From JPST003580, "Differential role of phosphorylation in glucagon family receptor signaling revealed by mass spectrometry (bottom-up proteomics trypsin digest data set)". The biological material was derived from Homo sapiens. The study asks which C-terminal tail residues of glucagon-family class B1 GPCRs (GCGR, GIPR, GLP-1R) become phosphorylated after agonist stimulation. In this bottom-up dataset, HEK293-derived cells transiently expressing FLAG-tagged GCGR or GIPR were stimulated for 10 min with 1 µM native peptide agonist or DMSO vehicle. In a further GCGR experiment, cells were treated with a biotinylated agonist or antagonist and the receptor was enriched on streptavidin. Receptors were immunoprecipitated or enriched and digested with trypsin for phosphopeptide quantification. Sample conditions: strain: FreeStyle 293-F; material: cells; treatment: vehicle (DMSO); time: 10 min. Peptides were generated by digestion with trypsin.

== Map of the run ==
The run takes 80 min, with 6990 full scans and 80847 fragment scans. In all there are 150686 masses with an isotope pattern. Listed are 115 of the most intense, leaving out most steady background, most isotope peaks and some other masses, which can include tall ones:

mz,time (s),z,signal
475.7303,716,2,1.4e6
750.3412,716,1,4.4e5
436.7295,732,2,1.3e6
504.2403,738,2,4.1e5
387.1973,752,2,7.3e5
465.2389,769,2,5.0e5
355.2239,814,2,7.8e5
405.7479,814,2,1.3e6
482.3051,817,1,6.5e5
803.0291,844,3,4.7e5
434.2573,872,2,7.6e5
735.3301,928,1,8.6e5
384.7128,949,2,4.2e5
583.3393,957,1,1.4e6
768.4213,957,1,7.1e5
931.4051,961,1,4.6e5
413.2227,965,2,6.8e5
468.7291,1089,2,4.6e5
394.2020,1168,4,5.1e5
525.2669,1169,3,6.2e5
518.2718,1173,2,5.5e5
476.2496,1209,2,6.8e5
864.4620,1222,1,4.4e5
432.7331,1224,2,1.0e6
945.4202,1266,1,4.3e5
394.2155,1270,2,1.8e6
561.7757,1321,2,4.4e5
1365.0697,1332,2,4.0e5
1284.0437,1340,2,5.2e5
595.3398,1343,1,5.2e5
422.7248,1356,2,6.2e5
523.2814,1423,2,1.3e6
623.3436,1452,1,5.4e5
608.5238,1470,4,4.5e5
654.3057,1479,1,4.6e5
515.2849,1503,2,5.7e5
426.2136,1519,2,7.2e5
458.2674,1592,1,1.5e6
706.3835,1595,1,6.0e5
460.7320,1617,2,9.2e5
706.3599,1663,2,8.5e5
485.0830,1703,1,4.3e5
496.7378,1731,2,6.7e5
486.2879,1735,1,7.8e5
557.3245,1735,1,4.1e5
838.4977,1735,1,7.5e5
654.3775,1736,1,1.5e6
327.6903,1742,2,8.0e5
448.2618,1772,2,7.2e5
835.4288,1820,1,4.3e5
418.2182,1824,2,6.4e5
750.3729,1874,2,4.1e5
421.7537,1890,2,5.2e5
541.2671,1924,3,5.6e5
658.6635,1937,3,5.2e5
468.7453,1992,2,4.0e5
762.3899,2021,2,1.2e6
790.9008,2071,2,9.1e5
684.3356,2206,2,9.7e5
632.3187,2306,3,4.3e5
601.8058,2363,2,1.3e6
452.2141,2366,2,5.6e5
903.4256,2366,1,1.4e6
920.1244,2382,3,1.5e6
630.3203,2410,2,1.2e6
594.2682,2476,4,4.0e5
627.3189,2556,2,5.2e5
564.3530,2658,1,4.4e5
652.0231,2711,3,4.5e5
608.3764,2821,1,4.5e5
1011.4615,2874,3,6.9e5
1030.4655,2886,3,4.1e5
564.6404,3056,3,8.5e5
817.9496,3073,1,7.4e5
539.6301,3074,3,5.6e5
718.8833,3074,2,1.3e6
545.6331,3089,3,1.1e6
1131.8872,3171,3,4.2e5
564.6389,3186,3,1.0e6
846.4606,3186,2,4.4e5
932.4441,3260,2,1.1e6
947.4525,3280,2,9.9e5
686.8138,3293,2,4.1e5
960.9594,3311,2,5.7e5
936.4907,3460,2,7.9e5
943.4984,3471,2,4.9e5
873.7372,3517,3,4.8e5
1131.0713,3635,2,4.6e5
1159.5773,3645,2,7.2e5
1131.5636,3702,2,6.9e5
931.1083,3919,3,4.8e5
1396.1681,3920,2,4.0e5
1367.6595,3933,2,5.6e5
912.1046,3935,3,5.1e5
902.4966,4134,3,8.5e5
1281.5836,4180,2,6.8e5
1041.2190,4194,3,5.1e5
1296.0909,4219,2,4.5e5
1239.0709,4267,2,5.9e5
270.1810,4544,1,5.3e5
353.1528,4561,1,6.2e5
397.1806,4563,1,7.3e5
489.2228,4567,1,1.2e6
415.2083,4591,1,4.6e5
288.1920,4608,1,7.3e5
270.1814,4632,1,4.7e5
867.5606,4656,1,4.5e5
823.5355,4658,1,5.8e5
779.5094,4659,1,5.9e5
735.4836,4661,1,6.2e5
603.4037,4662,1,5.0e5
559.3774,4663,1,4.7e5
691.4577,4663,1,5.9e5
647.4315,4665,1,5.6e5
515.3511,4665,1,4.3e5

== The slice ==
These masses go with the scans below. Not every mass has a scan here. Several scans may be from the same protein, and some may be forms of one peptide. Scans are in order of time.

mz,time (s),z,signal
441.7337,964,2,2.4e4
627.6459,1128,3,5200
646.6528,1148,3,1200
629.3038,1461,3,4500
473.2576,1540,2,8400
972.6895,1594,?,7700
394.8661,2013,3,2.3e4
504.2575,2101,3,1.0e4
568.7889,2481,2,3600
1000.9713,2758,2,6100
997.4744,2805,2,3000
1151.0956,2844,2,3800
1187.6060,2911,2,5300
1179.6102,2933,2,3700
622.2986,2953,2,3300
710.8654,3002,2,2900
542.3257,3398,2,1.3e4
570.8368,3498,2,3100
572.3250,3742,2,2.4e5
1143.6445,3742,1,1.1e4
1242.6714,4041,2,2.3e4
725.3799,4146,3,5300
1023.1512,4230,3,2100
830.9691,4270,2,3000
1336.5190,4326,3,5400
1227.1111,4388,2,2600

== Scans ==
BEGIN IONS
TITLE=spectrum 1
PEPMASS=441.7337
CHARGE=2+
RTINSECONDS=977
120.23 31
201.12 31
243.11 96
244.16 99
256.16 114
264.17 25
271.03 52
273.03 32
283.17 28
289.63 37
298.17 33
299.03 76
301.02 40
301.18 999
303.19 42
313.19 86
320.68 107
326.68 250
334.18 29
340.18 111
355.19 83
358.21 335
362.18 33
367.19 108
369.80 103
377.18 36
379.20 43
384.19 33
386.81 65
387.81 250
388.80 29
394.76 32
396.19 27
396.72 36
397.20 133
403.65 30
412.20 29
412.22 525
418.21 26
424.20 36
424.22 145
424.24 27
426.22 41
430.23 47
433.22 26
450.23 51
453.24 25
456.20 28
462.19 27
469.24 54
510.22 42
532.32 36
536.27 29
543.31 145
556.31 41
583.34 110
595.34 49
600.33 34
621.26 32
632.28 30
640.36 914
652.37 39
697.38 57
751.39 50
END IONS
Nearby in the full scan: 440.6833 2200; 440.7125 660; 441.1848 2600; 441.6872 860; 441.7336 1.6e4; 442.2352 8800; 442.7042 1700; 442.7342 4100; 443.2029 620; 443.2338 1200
Leading candidate: no reliable match

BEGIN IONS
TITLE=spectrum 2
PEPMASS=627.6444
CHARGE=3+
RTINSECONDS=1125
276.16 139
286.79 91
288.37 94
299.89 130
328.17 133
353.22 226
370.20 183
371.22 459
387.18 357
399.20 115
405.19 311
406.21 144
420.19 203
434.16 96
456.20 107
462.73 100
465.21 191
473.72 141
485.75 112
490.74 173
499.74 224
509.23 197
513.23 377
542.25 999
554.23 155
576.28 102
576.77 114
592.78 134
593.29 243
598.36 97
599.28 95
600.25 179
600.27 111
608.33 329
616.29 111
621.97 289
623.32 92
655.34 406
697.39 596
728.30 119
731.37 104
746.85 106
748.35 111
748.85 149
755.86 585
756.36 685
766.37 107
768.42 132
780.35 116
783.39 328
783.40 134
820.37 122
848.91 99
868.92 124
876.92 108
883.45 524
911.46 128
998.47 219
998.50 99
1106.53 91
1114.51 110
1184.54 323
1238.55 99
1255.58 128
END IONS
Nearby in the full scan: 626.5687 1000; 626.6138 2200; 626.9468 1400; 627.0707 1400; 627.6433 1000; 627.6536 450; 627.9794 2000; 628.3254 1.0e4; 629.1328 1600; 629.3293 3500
Leading candidate: KIEPGTAADSQQIHEEK
Certainty: firm
Alternatives: -
Interpreted peaks: 276.16 is y(2), 328.17 is y(5)++, 353.22 is b(3)-H2O, 371.22 is b(3), 387.18 is y(3)-H2O, 405.19 is y(3), 485.75 is b(10)++, 490.74 is y(8)-H2O++, 499.74 is y(8)++, 509.23 is internal IHEE, 513.23 is internal PGTAAD, 542.25 is y(4), 592.78 is y(10)++, 608.33 is b(6)-H2O, 621.97 is precursor-NH3+++, 655.34 is y(5), 697.39 is b(7), 746.85 is y(14)-H2O++, 755.86 is y(14)++, 756.36 is y(14)++ iso1, 766.37 is y(6)-NH3, 768.42 is b(8), 783.40 is y(6), 820.37 is y(15)++, 876.92 is y(16)++, 883.45 is b(9), 911.46 is y(7), 998.50 is y(8), 1184.54 is y(10), 1238.55 is y(11)-NH3, 1255.58 is y(11)

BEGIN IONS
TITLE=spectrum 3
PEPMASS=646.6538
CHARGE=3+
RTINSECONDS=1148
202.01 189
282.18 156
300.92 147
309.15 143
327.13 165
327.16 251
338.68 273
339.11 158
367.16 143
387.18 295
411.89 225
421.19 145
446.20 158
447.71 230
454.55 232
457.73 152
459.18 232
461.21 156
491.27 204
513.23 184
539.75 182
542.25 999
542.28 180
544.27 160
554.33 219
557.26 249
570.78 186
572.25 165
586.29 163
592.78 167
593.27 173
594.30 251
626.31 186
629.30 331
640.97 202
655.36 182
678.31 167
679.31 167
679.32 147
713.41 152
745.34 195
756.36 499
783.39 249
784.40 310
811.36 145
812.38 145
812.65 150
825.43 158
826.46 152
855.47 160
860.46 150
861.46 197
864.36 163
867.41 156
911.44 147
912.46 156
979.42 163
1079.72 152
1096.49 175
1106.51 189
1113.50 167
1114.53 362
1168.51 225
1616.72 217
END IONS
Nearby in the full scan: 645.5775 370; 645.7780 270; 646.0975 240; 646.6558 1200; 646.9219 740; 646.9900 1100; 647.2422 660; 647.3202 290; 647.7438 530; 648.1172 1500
Leading candidate: [+57.0215]-KIEPGTAADSQQIHEEK
Certainty: speculative
Alternatives: -
Interpreted peaks: 282.18 is b(2)-NH3, 327.16 is internal PGTA, 387.18 is y(3)-H2O, 447.71 is y(7)-NH3++, 459.18 is internal DSQQ, 513.23 is internal PGTAAD, 542.25 is y(4), 557.26 is y(9)++, 592.78 is y(10)++, 640.97 is precursor-NH3+++, 783.39 is y(6), 811.36 is y(15)-H2O++, 825.43 is b(8), 911.44 is y(7), 1096.49 is y(9)-NH3, 1113.50 is y(9)

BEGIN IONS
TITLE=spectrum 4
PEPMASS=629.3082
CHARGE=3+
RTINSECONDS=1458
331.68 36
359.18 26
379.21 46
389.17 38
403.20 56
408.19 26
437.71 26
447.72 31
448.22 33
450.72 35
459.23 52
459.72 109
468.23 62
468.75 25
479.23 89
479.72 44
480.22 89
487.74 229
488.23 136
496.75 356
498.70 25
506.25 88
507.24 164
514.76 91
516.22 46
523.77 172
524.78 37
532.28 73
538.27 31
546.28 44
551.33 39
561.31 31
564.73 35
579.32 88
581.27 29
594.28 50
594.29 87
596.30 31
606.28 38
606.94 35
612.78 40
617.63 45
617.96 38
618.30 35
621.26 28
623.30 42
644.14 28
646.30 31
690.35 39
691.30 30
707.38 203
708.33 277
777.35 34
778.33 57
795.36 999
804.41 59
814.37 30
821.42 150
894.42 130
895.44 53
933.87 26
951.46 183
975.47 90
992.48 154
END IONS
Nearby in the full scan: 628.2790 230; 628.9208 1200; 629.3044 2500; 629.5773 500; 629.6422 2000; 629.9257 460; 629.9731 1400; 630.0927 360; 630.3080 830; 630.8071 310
Leading candidate: ALSPPPSVDSNYPTRER
Certainty: speculative
Alternatives: [+57.0215]-TEPEPPSVKSSSGENKR, speculative
Another sequence also explains some of the peaks.
Interpreted peaks for the leading candidate: 459.23 is y(7)-H2O++, 459.72 is y(7)-NH3++, 468.23 is y(7)++, 561.31 is y(4), 804.41 is y(6)-NH3, 821.42 is y(6)

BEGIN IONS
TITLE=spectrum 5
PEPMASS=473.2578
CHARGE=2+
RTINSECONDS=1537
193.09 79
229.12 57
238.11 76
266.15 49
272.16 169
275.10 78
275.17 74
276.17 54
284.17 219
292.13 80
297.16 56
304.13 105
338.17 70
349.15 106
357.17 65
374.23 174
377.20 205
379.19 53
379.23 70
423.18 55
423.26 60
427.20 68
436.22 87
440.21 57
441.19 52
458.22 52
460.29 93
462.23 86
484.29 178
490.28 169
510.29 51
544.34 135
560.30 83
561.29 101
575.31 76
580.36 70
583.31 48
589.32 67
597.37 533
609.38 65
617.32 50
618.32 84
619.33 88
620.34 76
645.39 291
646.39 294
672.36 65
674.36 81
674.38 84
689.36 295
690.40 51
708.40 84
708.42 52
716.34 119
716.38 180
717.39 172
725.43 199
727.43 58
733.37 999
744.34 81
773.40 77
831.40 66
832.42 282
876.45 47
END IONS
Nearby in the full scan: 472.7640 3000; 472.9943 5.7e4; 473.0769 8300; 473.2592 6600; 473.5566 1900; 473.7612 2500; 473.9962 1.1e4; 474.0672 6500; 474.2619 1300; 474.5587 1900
Leading candidate: IDRVE[+57.0215]TR
Certainty: tentative
Alternatives: -
Interpreted peaks: 229.12 is b(2), 276.17 is y(2), 377.20 is b(6)-H2O++, 462.23 is y(3), 484.29 is b(4), 561.29 is y(4), 717.39 is y(5), 832.42 is y(6)

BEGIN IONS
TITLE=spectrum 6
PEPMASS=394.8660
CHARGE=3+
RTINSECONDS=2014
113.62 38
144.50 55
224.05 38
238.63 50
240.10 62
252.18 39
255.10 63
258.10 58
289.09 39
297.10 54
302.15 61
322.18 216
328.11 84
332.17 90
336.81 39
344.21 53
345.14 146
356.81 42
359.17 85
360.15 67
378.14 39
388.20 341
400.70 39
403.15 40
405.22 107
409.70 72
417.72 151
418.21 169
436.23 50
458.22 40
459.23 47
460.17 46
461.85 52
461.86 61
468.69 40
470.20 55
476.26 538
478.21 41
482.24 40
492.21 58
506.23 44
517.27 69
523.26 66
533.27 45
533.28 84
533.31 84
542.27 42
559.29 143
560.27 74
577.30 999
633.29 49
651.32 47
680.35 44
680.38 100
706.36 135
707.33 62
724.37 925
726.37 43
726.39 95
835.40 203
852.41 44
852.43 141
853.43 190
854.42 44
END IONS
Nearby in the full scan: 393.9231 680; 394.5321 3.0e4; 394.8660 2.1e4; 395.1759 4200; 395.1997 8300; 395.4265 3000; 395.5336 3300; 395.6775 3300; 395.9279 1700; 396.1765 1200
Leading candidate: no reliable match

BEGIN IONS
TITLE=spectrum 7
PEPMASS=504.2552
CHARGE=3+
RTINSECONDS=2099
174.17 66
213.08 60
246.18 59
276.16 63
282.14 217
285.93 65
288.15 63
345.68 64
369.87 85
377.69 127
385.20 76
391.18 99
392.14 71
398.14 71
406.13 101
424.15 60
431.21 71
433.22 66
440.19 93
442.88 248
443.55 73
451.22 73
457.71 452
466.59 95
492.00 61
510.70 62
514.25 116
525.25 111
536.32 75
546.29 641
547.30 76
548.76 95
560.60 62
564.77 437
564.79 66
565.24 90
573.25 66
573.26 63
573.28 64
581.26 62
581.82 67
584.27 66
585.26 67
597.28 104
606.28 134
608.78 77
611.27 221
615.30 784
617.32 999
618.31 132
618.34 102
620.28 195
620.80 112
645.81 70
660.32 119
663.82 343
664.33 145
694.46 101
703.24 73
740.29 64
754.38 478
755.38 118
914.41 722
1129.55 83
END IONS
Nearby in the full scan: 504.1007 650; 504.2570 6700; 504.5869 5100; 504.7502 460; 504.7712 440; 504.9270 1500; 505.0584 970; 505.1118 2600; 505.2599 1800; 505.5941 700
Leading candidate: ALPTTIC[+57.0215]HAELER
Certainty: firm
Alternatives: -
Interpreted peaks: 377.69 is y(6)++, 457.71 is y(7)++, 514.25 is y(8)++, 546.29 is y(4), 564.77 is y(9)++, 606.28 is y(10)-H2O++, 615.30 is y(10)++, 617.32 is y(5), 663.82 is y(11)++, 754.38 is y(6), 914.41 is y(7)

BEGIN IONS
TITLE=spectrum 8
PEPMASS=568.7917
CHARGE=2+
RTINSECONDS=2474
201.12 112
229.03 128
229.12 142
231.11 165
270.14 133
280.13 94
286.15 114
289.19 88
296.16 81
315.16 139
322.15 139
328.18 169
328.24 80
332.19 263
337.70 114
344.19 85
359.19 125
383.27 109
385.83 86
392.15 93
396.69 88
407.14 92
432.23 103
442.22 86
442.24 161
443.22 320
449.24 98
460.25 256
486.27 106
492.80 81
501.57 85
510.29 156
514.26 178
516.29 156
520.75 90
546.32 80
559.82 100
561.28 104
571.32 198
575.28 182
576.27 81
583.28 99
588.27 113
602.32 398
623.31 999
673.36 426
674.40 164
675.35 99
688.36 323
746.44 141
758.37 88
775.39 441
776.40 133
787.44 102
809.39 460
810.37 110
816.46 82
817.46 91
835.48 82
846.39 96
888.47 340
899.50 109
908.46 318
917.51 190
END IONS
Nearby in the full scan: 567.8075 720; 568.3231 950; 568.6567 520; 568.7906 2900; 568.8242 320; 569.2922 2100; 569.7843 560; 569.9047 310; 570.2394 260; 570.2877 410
Leading candidate: DIVE[+57.0215]YAELK
Certainty: speculative
Alternatives: DIVEYAE[+57.0215]LK, speculative
The site of the modification is ambiguous.
Interpreted peaks for the leading candidate: 201.12 is a(2), 229.12 is b(2), 328.18 is b(3), 396.69 is y(6)-NH3++, 809.39 is y(6), 908.46 is y(7)

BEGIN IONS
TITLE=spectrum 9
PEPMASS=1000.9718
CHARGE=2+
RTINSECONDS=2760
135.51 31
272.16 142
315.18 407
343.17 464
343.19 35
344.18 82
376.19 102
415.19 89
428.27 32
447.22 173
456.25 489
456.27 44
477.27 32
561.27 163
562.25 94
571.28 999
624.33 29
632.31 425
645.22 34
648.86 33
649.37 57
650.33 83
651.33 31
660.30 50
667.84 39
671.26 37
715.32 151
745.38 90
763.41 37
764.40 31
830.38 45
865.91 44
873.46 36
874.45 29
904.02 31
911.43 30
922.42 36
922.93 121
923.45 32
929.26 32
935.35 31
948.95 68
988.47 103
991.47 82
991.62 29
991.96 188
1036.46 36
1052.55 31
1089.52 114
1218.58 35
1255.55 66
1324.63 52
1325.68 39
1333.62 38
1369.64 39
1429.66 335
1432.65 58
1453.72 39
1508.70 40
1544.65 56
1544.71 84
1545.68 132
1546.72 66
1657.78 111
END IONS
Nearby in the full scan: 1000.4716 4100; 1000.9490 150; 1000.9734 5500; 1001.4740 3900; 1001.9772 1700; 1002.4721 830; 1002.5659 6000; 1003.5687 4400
Leading candidate: SLAFEEGSQSTTISSLSEK
Certainty: good
Alternatives: -
Interpreted peaks: 272.16 is b(3), 650.33 is y(6), 763.41 is y(7), 948.95 is y(18)-NH3++, 991.96 is precursor-H2O++, 1036.46 is b(10), 1052.55 is y(10), 1324.63 is y(13), 1333.62 is b(13)-H2O, 1453.72 is y(14), 1508.70 is b(15)-NH3

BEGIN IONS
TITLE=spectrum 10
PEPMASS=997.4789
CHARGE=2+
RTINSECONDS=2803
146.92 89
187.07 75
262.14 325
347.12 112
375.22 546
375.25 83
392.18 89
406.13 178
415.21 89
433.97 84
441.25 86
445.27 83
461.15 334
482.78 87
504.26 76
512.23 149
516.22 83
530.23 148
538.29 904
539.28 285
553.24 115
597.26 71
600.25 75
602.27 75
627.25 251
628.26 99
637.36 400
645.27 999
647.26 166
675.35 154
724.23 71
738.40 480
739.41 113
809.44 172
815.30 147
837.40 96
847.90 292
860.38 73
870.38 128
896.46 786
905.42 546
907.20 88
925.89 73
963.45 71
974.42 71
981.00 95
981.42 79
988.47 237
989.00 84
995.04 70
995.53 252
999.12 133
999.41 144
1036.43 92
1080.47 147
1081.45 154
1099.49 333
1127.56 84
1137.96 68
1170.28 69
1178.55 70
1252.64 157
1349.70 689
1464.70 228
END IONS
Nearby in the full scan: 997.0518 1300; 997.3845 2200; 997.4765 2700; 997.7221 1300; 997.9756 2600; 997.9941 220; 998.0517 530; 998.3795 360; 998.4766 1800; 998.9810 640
Leading candidate: ALTEDDPQEVSATVYLDK
Certainty: firm
Alternatives: -
Interpreted peaks: 262.14 is y(2), 375.22 is y(3), 392.18 is internal YLD, 415.21 is b(4), 461.15 is internal TEDD, 512.23 is b(5)-H2O, 530.23 is b(5), 538.29 is y(4), 627.25 is b(6)-H2O, 637.36 is y(5), 645.27 is b(6), 675.35 is y(12)++, 738.40 is y(6), 809.44 is y(7), 870.38 is b(8), 896.46 is y(8), 905.42 is y(16)++, 981.42 is b(9)-H2O, 988.47 is precursor-H2O++, 995.53 is y(9), 999.41 is b(9), 1080.47 is b(10)-H2O, 1081.45 is b(10)-NH3, 1252.64 is y(11), 1349.70 is y(12), 1464.70 is y(13)

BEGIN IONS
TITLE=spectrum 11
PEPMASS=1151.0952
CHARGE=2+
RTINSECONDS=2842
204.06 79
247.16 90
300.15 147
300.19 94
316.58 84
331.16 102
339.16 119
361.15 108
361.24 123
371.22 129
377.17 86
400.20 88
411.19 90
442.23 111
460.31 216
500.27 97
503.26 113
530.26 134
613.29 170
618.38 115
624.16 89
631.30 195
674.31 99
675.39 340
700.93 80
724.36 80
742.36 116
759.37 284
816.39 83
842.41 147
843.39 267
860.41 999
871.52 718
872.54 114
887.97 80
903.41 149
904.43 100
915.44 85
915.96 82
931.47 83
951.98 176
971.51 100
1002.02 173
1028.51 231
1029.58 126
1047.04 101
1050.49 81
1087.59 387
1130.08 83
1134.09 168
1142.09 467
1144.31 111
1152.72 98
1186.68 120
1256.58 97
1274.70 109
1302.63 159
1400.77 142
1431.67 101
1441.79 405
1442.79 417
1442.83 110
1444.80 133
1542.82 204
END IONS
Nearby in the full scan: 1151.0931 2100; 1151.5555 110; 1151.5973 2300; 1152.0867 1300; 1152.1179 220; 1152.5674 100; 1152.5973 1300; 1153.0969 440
Leading candidate: ADIVMTQTPASVSEPVGGTVTIK
Certainty: firm
Alternatives: -
Interpreted peaks: 300.15 is b(3), 331.16 is internal TQT, 361.15 is internal MTQ, 361.24 is y(3), 442.23 is internal PASVS, 460.31 is y(4), 530.26 is b(5), 613.29 is b(6)-H2O, 618.38 is y(6), 631.30 is b(6), 675.39 is y(7), 759.37 is b(7), 842.41 is b(8)-H2O, 843.39 is b(8)-NH3, 860.41 is b(8), 871.52 is y(9), 951.98 is y(19)++, 1028.51 is b(10), 1087.59 is y(11), 1142.09 is precursor-H2O++, 1186.68 is y(12), 1441.79 is y(15), 1442.79 is y(15) iso1, 1542.82 is y(16)

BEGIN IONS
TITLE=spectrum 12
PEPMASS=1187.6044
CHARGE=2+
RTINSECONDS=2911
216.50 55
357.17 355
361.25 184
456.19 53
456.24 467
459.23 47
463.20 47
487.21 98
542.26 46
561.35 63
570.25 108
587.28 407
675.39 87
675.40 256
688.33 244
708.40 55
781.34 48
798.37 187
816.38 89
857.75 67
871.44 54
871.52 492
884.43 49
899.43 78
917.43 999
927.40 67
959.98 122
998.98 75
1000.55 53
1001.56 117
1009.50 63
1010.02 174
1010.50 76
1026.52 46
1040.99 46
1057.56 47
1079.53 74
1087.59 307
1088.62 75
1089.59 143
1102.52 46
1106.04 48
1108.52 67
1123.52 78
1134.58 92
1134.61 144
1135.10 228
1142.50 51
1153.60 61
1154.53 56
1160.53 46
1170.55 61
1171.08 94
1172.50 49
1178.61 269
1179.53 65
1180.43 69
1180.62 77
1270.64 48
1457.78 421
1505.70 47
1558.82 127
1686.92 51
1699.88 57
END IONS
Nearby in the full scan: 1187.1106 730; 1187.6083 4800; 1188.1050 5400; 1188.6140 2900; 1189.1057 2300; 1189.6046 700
Leading candidate: [+57.0215]-ADIVMTQTP[+15.9949]ASVSEPVGGTVTIK
Certainty: tentative
Alternatives: -
Interpreted peaks: 357.17 is b(3), 361.25 is y(3), 456.24 is b(4), 459.23 is internal DIVM, 561.35 is y(5), 587.28 is b(5), 675.40 is y(7), 688.33 is b(6), 798.37 is b(7)-H2O, 816.38 is b(7), 871.52 is y(9), 899.43 is b(8)-H2O, 917.43 is b(8), 959.98 is y(19)++, 1000.55 is y(10), 1009.50 is y(20)++, 1057.56 is y(21)-NH3++, 1087.59 is y(11), 1170.55 is b(11)-H2O, 1178.61 is precursor-H2O++, 1457.78 is y(15), 1558.82 is y(16)

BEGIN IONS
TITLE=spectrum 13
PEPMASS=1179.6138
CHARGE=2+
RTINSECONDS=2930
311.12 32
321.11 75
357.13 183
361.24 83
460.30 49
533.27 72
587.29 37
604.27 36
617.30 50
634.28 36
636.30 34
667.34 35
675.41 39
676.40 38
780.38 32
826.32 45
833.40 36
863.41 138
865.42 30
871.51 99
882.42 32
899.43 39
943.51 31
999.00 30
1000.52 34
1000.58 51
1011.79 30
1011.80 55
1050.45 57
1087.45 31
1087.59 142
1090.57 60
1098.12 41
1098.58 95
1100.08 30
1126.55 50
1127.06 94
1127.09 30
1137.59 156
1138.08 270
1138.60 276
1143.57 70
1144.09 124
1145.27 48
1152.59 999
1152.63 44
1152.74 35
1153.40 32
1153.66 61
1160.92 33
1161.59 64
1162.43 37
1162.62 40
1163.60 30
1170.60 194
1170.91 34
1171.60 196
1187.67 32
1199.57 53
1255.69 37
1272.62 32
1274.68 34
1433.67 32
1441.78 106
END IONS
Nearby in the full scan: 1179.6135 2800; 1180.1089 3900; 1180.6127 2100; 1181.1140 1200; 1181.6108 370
Leading candidate: [+57.0215]-ADIVMTQTPASVSEPVGGTVTIK
Certainty: speculative
Alternatives: -
Interpreted peaks: 361.24 is y(3), 587.29 is b(5), 675.41 is y(7), 871.51 is y(9), 899.43 is b(8)-H2O, 1000.58 is y(10), 1087.59 is y(11), 1170.60 is precursor-H2O++, 1255.69 is y(13)-H2O, 1441.78 is y(15)

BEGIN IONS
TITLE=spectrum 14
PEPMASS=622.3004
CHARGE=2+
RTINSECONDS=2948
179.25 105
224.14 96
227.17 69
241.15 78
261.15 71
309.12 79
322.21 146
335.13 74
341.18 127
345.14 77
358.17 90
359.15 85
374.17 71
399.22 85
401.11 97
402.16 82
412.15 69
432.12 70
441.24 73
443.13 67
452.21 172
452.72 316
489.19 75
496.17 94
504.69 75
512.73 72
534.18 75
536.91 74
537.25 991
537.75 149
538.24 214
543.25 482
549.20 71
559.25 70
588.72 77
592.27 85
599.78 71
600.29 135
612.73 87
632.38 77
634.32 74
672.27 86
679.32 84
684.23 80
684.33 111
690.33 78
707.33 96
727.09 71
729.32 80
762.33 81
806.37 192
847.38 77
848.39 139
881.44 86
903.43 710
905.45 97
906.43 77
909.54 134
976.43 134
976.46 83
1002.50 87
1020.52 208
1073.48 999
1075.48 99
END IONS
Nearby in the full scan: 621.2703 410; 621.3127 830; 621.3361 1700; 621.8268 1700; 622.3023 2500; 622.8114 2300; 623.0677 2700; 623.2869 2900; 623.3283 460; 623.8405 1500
Leading candidate: [+57.0215]-LPEYFFENK
Certainty: good
Alternatives: -
Interpreted peaks: 261.15 is y(2), 537.25 is y(8)++, 684.33 is y(5), 707.33 is b(5), 847.38 is y(6), 976.43 is y(7), 1073.48 is y(8)

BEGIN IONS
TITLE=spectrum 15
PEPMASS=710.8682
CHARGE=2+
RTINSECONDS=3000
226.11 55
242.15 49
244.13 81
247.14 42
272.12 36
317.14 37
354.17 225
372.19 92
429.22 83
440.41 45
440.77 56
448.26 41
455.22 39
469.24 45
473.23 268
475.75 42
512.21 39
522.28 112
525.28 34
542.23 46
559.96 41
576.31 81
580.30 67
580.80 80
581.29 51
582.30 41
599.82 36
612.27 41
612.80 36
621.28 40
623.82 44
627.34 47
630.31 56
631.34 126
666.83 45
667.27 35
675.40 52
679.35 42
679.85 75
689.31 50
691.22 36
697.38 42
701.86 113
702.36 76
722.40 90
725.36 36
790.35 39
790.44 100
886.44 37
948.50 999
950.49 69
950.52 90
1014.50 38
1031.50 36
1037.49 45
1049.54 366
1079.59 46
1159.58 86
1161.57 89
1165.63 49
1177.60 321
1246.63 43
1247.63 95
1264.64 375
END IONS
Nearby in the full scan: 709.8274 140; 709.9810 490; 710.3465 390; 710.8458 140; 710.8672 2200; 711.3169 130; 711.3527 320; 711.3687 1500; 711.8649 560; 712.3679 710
Leading candidate: [+57.0215]-VSQTPESLDFLK
Certainty: good
Alternatives: -
Interpreted peaks: 226.11 is b(2)-H2O, 244.13 is b(2), 317.14 is internal SQT, 354.17 is b(3)-H2O, 372.19 is b(3), 455.22 is b(4)-H2O, 473.23 is b(4), 522.28 is y(4), 525.28 is y(9)++, 580.30 is y(10)-H2O++, 580.80 is y(10)-NH3++, 623.82 is y(11)-H2O++, 689.31 is internal PESLDF, 701.86 is precursor-H2O++, 702.36 is precursor-NH3++, 722.40 is y(6), 948.50 is y(8), 1049.54 is y(9), 1159.58 is y(10)-H2O, 1177.60 is y(10), 1246.63 is y(11)-H2O, 1247.63 is y(11)-NH3, 1264.64 is y(11)

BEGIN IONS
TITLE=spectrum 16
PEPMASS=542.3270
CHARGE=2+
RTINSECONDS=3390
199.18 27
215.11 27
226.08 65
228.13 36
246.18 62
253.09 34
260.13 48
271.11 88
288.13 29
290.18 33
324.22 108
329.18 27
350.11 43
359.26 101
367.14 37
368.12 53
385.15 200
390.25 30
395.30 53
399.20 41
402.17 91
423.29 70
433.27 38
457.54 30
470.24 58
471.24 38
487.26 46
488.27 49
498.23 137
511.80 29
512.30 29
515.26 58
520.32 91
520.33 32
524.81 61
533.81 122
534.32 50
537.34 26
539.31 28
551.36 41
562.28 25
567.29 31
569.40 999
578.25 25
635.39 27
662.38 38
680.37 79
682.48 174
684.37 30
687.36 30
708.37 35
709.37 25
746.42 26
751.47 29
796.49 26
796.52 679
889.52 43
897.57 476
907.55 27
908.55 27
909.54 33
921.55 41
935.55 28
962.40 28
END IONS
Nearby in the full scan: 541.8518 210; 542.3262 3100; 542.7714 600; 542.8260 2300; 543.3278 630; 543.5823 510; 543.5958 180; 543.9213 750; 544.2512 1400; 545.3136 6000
Leading candidate: WTNIPLLVK
Certainty: firm
Alternatives: -
Interpreted peaks: 228.13 is internal NI, 246.18 is y(2), 260.13 is a(2), 288.13 is b(2), 324.22 is internal IPL, 329.18 is internal TNI, 385.15 is b(3)-NH3, 390.25 is y(7)-NH3++, 402.17 is b(3), 423.29 is internal PLLV, 487.26 is a(4), 498.23 is b(4)-NH3, 515.26 is b(4), 533.81 is precursor-NH3++, 569.40 is y(5), 682.48 is y(6), 708.37 is b(6)-NH3, 796.52 is y(7), 897.57 is y(8)

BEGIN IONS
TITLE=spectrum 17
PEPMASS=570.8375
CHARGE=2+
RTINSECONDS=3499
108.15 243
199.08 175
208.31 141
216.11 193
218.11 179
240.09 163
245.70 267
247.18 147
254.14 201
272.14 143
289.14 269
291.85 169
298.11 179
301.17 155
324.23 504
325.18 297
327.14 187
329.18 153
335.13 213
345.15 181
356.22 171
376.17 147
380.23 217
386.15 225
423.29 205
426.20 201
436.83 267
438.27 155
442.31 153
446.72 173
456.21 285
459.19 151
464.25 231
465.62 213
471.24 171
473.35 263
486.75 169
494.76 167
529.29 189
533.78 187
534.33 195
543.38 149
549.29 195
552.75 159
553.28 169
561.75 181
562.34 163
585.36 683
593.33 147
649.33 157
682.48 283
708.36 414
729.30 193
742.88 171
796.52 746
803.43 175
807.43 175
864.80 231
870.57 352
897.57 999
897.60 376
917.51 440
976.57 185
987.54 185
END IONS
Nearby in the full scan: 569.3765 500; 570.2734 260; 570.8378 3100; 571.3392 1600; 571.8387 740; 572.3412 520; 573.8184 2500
Leading candidate: no peptide assigned

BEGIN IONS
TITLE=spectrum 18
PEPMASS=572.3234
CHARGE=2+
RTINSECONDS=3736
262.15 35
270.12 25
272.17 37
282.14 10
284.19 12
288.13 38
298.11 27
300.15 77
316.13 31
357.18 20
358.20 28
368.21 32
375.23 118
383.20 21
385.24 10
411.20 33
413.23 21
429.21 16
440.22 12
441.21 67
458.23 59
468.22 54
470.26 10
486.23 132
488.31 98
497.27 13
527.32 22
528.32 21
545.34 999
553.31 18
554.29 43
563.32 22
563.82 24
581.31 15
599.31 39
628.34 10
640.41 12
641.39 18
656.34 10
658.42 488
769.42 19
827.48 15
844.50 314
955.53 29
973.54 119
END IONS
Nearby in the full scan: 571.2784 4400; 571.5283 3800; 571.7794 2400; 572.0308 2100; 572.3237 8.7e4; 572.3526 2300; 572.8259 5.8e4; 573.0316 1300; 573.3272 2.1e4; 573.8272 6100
Leading candidate: [+57.0215]-IELGWEVIK
Certainty: good
Alternatives: -
Interpreted peaks: 282.14 is b(2)-H2O, 300.15 is b(2), 385.24 is a(3), 413.23 is b(3), 470.26 is b(4), 488.31 is y(4), 563.32 is precursor-H2O++, 563.82 is precursor-NH3++, 656.34 is b(5), 827.48 is y(7)-NH3, 844.50 is y(7), 955.53 is y(8)-H2O, 973.54 is y(8)

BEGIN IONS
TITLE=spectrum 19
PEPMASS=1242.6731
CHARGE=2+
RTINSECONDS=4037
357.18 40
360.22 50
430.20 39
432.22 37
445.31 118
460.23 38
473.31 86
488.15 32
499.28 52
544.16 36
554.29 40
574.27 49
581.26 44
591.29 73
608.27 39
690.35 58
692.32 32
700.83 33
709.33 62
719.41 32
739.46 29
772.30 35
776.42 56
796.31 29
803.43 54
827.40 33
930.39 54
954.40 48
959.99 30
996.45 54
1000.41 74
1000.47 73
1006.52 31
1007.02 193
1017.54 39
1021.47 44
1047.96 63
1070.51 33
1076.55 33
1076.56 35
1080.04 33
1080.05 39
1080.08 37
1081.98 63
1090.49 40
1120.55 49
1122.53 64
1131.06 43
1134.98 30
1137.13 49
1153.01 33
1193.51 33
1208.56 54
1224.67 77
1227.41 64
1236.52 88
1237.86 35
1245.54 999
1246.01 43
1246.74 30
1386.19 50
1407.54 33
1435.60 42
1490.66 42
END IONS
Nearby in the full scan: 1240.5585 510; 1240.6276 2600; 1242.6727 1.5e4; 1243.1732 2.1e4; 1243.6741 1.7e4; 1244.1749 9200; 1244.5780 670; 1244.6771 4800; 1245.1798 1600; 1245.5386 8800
Leading candidate: VLIFPPAADQVATGTVTIVC[+57.0215]VANK
Certainty: tentative
Alternatives: -
Interpreted peaks: 445.31 is a(4), 473.31 is b(4), 574.27 is y(5)-NH3, 591.29 is y(5), 690.35 is y(6), 803.43 is y(7), 1006.52 is y(20)++, 1080.05 is y(21)++

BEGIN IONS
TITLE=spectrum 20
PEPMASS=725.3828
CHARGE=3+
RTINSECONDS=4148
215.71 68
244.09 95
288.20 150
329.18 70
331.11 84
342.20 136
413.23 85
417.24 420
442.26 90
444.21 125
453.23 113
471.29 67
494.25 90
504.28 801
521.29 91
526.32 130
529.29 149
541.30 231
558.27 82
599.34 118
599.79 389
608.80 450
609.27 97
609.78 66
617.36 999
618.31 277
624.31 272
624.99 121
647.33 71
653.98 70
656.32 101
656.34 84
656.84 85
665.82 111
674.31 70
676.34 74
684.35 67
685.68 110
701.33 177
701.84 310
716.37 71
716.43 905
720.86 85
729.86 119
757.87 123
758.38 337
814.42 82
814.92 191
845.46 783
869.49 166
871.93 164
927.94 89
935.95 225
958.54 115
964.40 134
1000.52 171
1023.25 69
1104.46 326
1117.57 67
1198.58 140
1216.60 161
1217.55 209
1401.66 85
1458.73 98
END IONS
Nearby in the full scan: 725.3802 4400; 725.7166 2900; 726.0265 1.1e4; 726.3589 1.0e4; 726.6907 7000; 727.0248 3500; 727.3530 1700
Leading candidate: FILHSVTAMDTLEVISELR
Certainty: firm
Alternatives: -
Interpreted peaks: 288.20 is y(2), 417.24 is y(3), 504.28 is y(4), 521.29 is y(9)-H2O++, 599.34 is y(5)-H2O, 599.79 is b(11)-H2O++, 608.80 is b(11)++, 617.36 is y(5), 656.34 is b(12)-H2O++, 656.84 is b(12)-H2O++ iso1, 716.43 is y(6), 720.86 is b(13)-H2O++, 729.86 is b(13)++, 845.46 is y(7), 869.49 is b(8), 958.54 is y(8), 1000.52 is b(9), 1198.58 is b(11)-H2O, 1216.60 is b(11), 1458.73 is b(13)

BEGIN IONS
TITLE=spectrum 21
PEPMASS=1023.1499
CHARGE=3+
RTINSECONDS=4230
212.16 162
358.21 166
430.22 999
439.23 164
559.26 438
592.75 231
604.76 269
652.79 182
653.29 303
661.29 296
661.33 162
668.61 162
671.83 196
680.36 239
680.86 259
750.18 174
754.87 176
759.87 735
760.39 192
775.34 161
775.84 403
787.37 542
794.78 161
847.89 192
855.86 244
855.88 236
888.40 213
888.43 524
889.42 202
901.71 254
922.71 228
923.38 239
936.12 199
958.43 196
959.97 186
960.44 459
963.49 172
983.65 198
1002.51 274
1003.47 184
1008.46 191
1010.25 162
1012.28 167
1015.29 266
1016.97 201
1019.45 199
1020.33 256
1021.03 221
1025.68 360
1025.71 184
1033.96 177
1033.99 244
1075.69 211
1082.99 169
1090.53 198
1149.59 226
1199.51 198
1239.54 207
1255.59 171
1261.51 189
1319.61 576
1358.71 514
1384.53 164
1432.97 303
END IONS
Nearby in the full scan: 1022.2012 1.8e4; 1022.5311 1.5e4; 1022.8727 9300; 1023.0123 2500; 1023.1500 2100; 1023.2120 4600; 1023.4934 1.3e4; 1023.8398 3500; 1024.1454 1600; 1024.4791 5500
Leading candidate: QHN[+0.9840]GNLEEIDGLLDC[+57.0215]PIFLTDLEPGEK
Certainty: fair
Alternatives: QHNGN[+0.9840]LEEIDGLLDC[+57.0215]PIFLTDLEPGEK, speculative
The site of the modification is ambiguous.
Interpreted peaks for the leading candidate: 358.21 is internal PIF, 430.22 is y(4), 559.26 is y(5), 604.76 is b(11)++, 652.79 is b(12)-NH3++, 661.29 is b(12)++, 759.87 is y(13)++, 775.34 is b(14)++, 787.37 is y(7), 888.43 is y(8), 923.38 is b(8), 960.44 is b(17)++, 1019.45 is b(9)-NH3, 1033.99 is b(18)++, 1090.53 is b(19)++, 1319.61 is b(23)++, 1358.71 is y(12)

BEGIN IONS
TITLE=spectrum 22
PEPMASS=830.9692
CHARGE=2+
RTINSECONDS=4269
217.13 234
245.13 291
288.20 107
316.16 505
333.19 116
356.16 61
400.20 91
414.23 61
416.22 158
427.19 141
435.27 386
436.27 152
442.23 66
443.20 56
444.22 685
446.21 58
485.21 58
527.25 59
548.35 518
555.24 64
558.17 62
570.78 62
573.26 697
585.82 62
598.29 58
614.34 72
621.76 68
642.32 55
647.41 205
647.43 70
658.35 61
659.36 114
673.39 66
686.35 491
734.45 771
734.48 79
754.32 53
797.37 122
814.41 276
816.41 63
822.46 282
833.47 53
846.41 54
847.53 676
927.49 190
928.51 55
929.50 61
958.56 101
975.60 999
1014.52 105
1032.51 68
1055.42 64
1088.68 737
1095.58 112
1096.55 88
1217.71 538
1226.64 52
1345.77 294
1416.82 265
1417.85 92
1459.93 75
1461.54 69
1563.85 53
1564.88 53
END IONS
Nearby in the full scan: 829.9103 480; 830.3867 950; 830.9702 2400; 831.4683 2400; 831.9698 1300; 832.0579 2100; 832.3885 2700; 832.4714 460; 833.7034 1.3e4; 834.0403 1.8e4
Leading candidate: PFAQELQLSVLFLR
Certainty: firm
Alternatives: -
Interpreted peaks: 245.13 is b(2), 288.20 is y(2), 316.16 is b(3), 416.22 is a(4), 427.19 is b(4)-NH3, 435.27 is y(3), 442.23 is internal AQEL, 444.22 is b(4), 548.35 is y(4), 555.24 is b(5)-H2O, 573.26 is b(5), 647.43 is y(5), 658.35 is a(6), 673.39 is y(11)++, 686.35 is b(6), 734.45 is y(6), 797.37 is b(7)-NH3, 814.41 is b(7), 822.46 is precursor-NH3++, 847.53 is y(7), 927.49 is b(8), 958.56 is y(8)-NH3, 975.60 is y(8), 1014.52 is b(9), 1088.68 is y(9), 1095.58 is b(10)-H2O, 1096.55 is b(10)-NH3, 1217.71 is y(10), 1345.77 is y(11), 1416.82 is y(12), 1563.85 is y(13)

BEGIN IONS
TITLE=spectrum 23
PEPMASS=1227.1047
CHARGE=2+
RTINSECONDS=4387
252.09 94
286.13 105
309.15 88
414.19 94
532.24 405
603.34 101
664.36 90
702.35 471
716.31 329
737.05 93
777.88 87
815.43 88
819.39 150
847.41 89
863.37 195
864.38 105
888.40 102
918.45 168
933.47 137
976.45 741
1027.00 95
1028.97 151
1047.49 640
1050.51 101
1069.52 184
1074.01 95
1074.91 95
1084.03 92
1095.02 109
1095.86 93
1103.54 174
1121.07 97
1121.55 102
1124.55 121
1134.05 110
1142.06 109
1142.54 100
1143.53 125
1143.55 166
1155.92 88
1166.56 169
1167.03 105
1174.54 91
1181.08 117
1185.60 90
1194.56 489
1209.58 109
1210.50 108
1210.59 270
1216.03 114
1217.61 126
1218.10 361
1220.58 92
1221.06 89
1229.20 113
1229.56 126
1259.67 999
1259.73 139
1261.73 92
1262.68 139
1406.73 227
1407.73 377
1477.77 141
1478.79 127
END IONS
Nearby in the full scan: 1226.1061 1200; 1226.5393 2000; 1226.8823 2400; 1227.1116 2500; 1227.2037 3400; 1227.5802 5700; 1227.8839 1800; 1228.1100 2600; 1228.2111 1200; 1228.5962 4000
Leading candidate: AAVESEEFLAFPAYLLGINQDR
Certainty: good
Alternatives: -
Interpreted peaks: 532.24 is y(4), 702.35 is y(6), 716.31 is b(7), 815.43 is y(7), 863.37 is b(8), 976.45 is b(9), 1047.49 is b(10), 1166.56 is a(11), 1194.56 is b(11), 1218.10 is precursor-H2O++, 1259.67 is y(11), 1406.73 is y(12), 1407.73 is y(12) iso1, 1477.77 is y(13)

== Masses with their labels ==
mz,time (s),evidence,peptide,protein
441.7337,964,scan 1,unassigned,-
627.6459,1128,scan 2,KIEPGTAADSQQIHEEK,FANCD2
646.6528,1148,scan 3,[+57.0215]-KIEPGTAADSQQIHEEK (only a guess),"FANCD2, if the peptide is right"
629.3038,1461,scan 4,ALSPPPSVDSNYPTRER (only a guess),-
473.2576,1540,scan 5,IDRVE[+57.0215]TR (only a guess),"DYNC1H1, if the peptide is right"
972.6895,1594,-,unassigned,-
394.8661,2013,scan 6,unassigned,-
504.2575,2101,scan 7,ALPTTIC[+57.0215]HAELER,GEMIN4
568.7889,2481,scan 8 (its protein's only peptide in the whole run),DIVE[+57.0215]YAELK (only a guess),"CYFIP1, if the peptide is right (rests on one peptide)"
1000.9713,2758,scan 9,SLAFEEGSQSTTISSLSEK,ATM
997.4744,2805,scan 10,ALTEDDPQEVSATVYLDK,GEMIN4
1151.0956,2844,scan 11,ADIVMTQTPASVSEPVGGTVTIK,-
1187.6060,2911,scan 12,[+57.0215]-ADIVMTQTP[+15.9949]ASVSEPVGGTVTIK (only a guess),-
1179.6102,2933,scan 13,[+57.0215]-ADIVMTQTPASVSEPVGGTVTIK (only a guess),-
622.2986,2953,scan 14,[+57.0215]-LPEYFFENK,FANCD2
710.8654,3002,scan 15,[+57.0215]-VSQTPESLDFLK,MYO1E
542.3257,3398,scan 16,WTNIPLLVK,IPO9
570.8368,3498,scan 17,unassigned,-
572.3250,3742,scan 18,[+57.0215]-IELGWEVIK,ATM
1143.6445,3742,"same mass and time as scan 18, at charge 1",[+57.0215]-IELGWEVIK,ATM
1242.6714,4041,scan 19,VLIFPPAADQVATGTVTIVC[+57.0215]VANK (uncertain),-
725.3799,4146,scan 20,FILHSVTAMDTLEVISELR,FANCD2
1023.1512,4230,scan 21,QHN[+0.9840]GNLEEIDGLLDC[+57.0215]PIFLTDLEPGEK (site uncertain),FANCD2
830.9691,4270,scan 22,PFAQELQLSVLFLR,GEMIN4
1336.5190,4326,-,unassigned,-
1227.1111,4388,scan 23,AAVESEEFLAFPAYLLGINQDR,MYO1E

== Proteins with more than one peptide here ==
- Scans 2, 14, 20 and 21: 4 peptides of Fanconi anemia group D2 protein (FANCD2, Q9BXW9). These scans cover residues 157-165, 284-302, 744-770 and 1248-1264 of its 1451 residues. Scan 3 may belong here too.
- Scans 7, 10 and 22: 3 peptides of Gem-associated protein 4 (GEMIN4, P57678). These scans cover residues 131-143, 251-268 and 904-917 of its 1058 residues.
- Scans 9 and 18: 2 peptides of Serine-protein kinase ATM (ATM, Q13315). These scans cover residues 389-397 and 1974-1992 of its 3056 residues.
- Scans 15 and 23: 2 peptides of Unconventional myosin-Ie (MYO1E, Q12965). These scans cover residues 297-318 and 1008-1019 of its 1108 residues.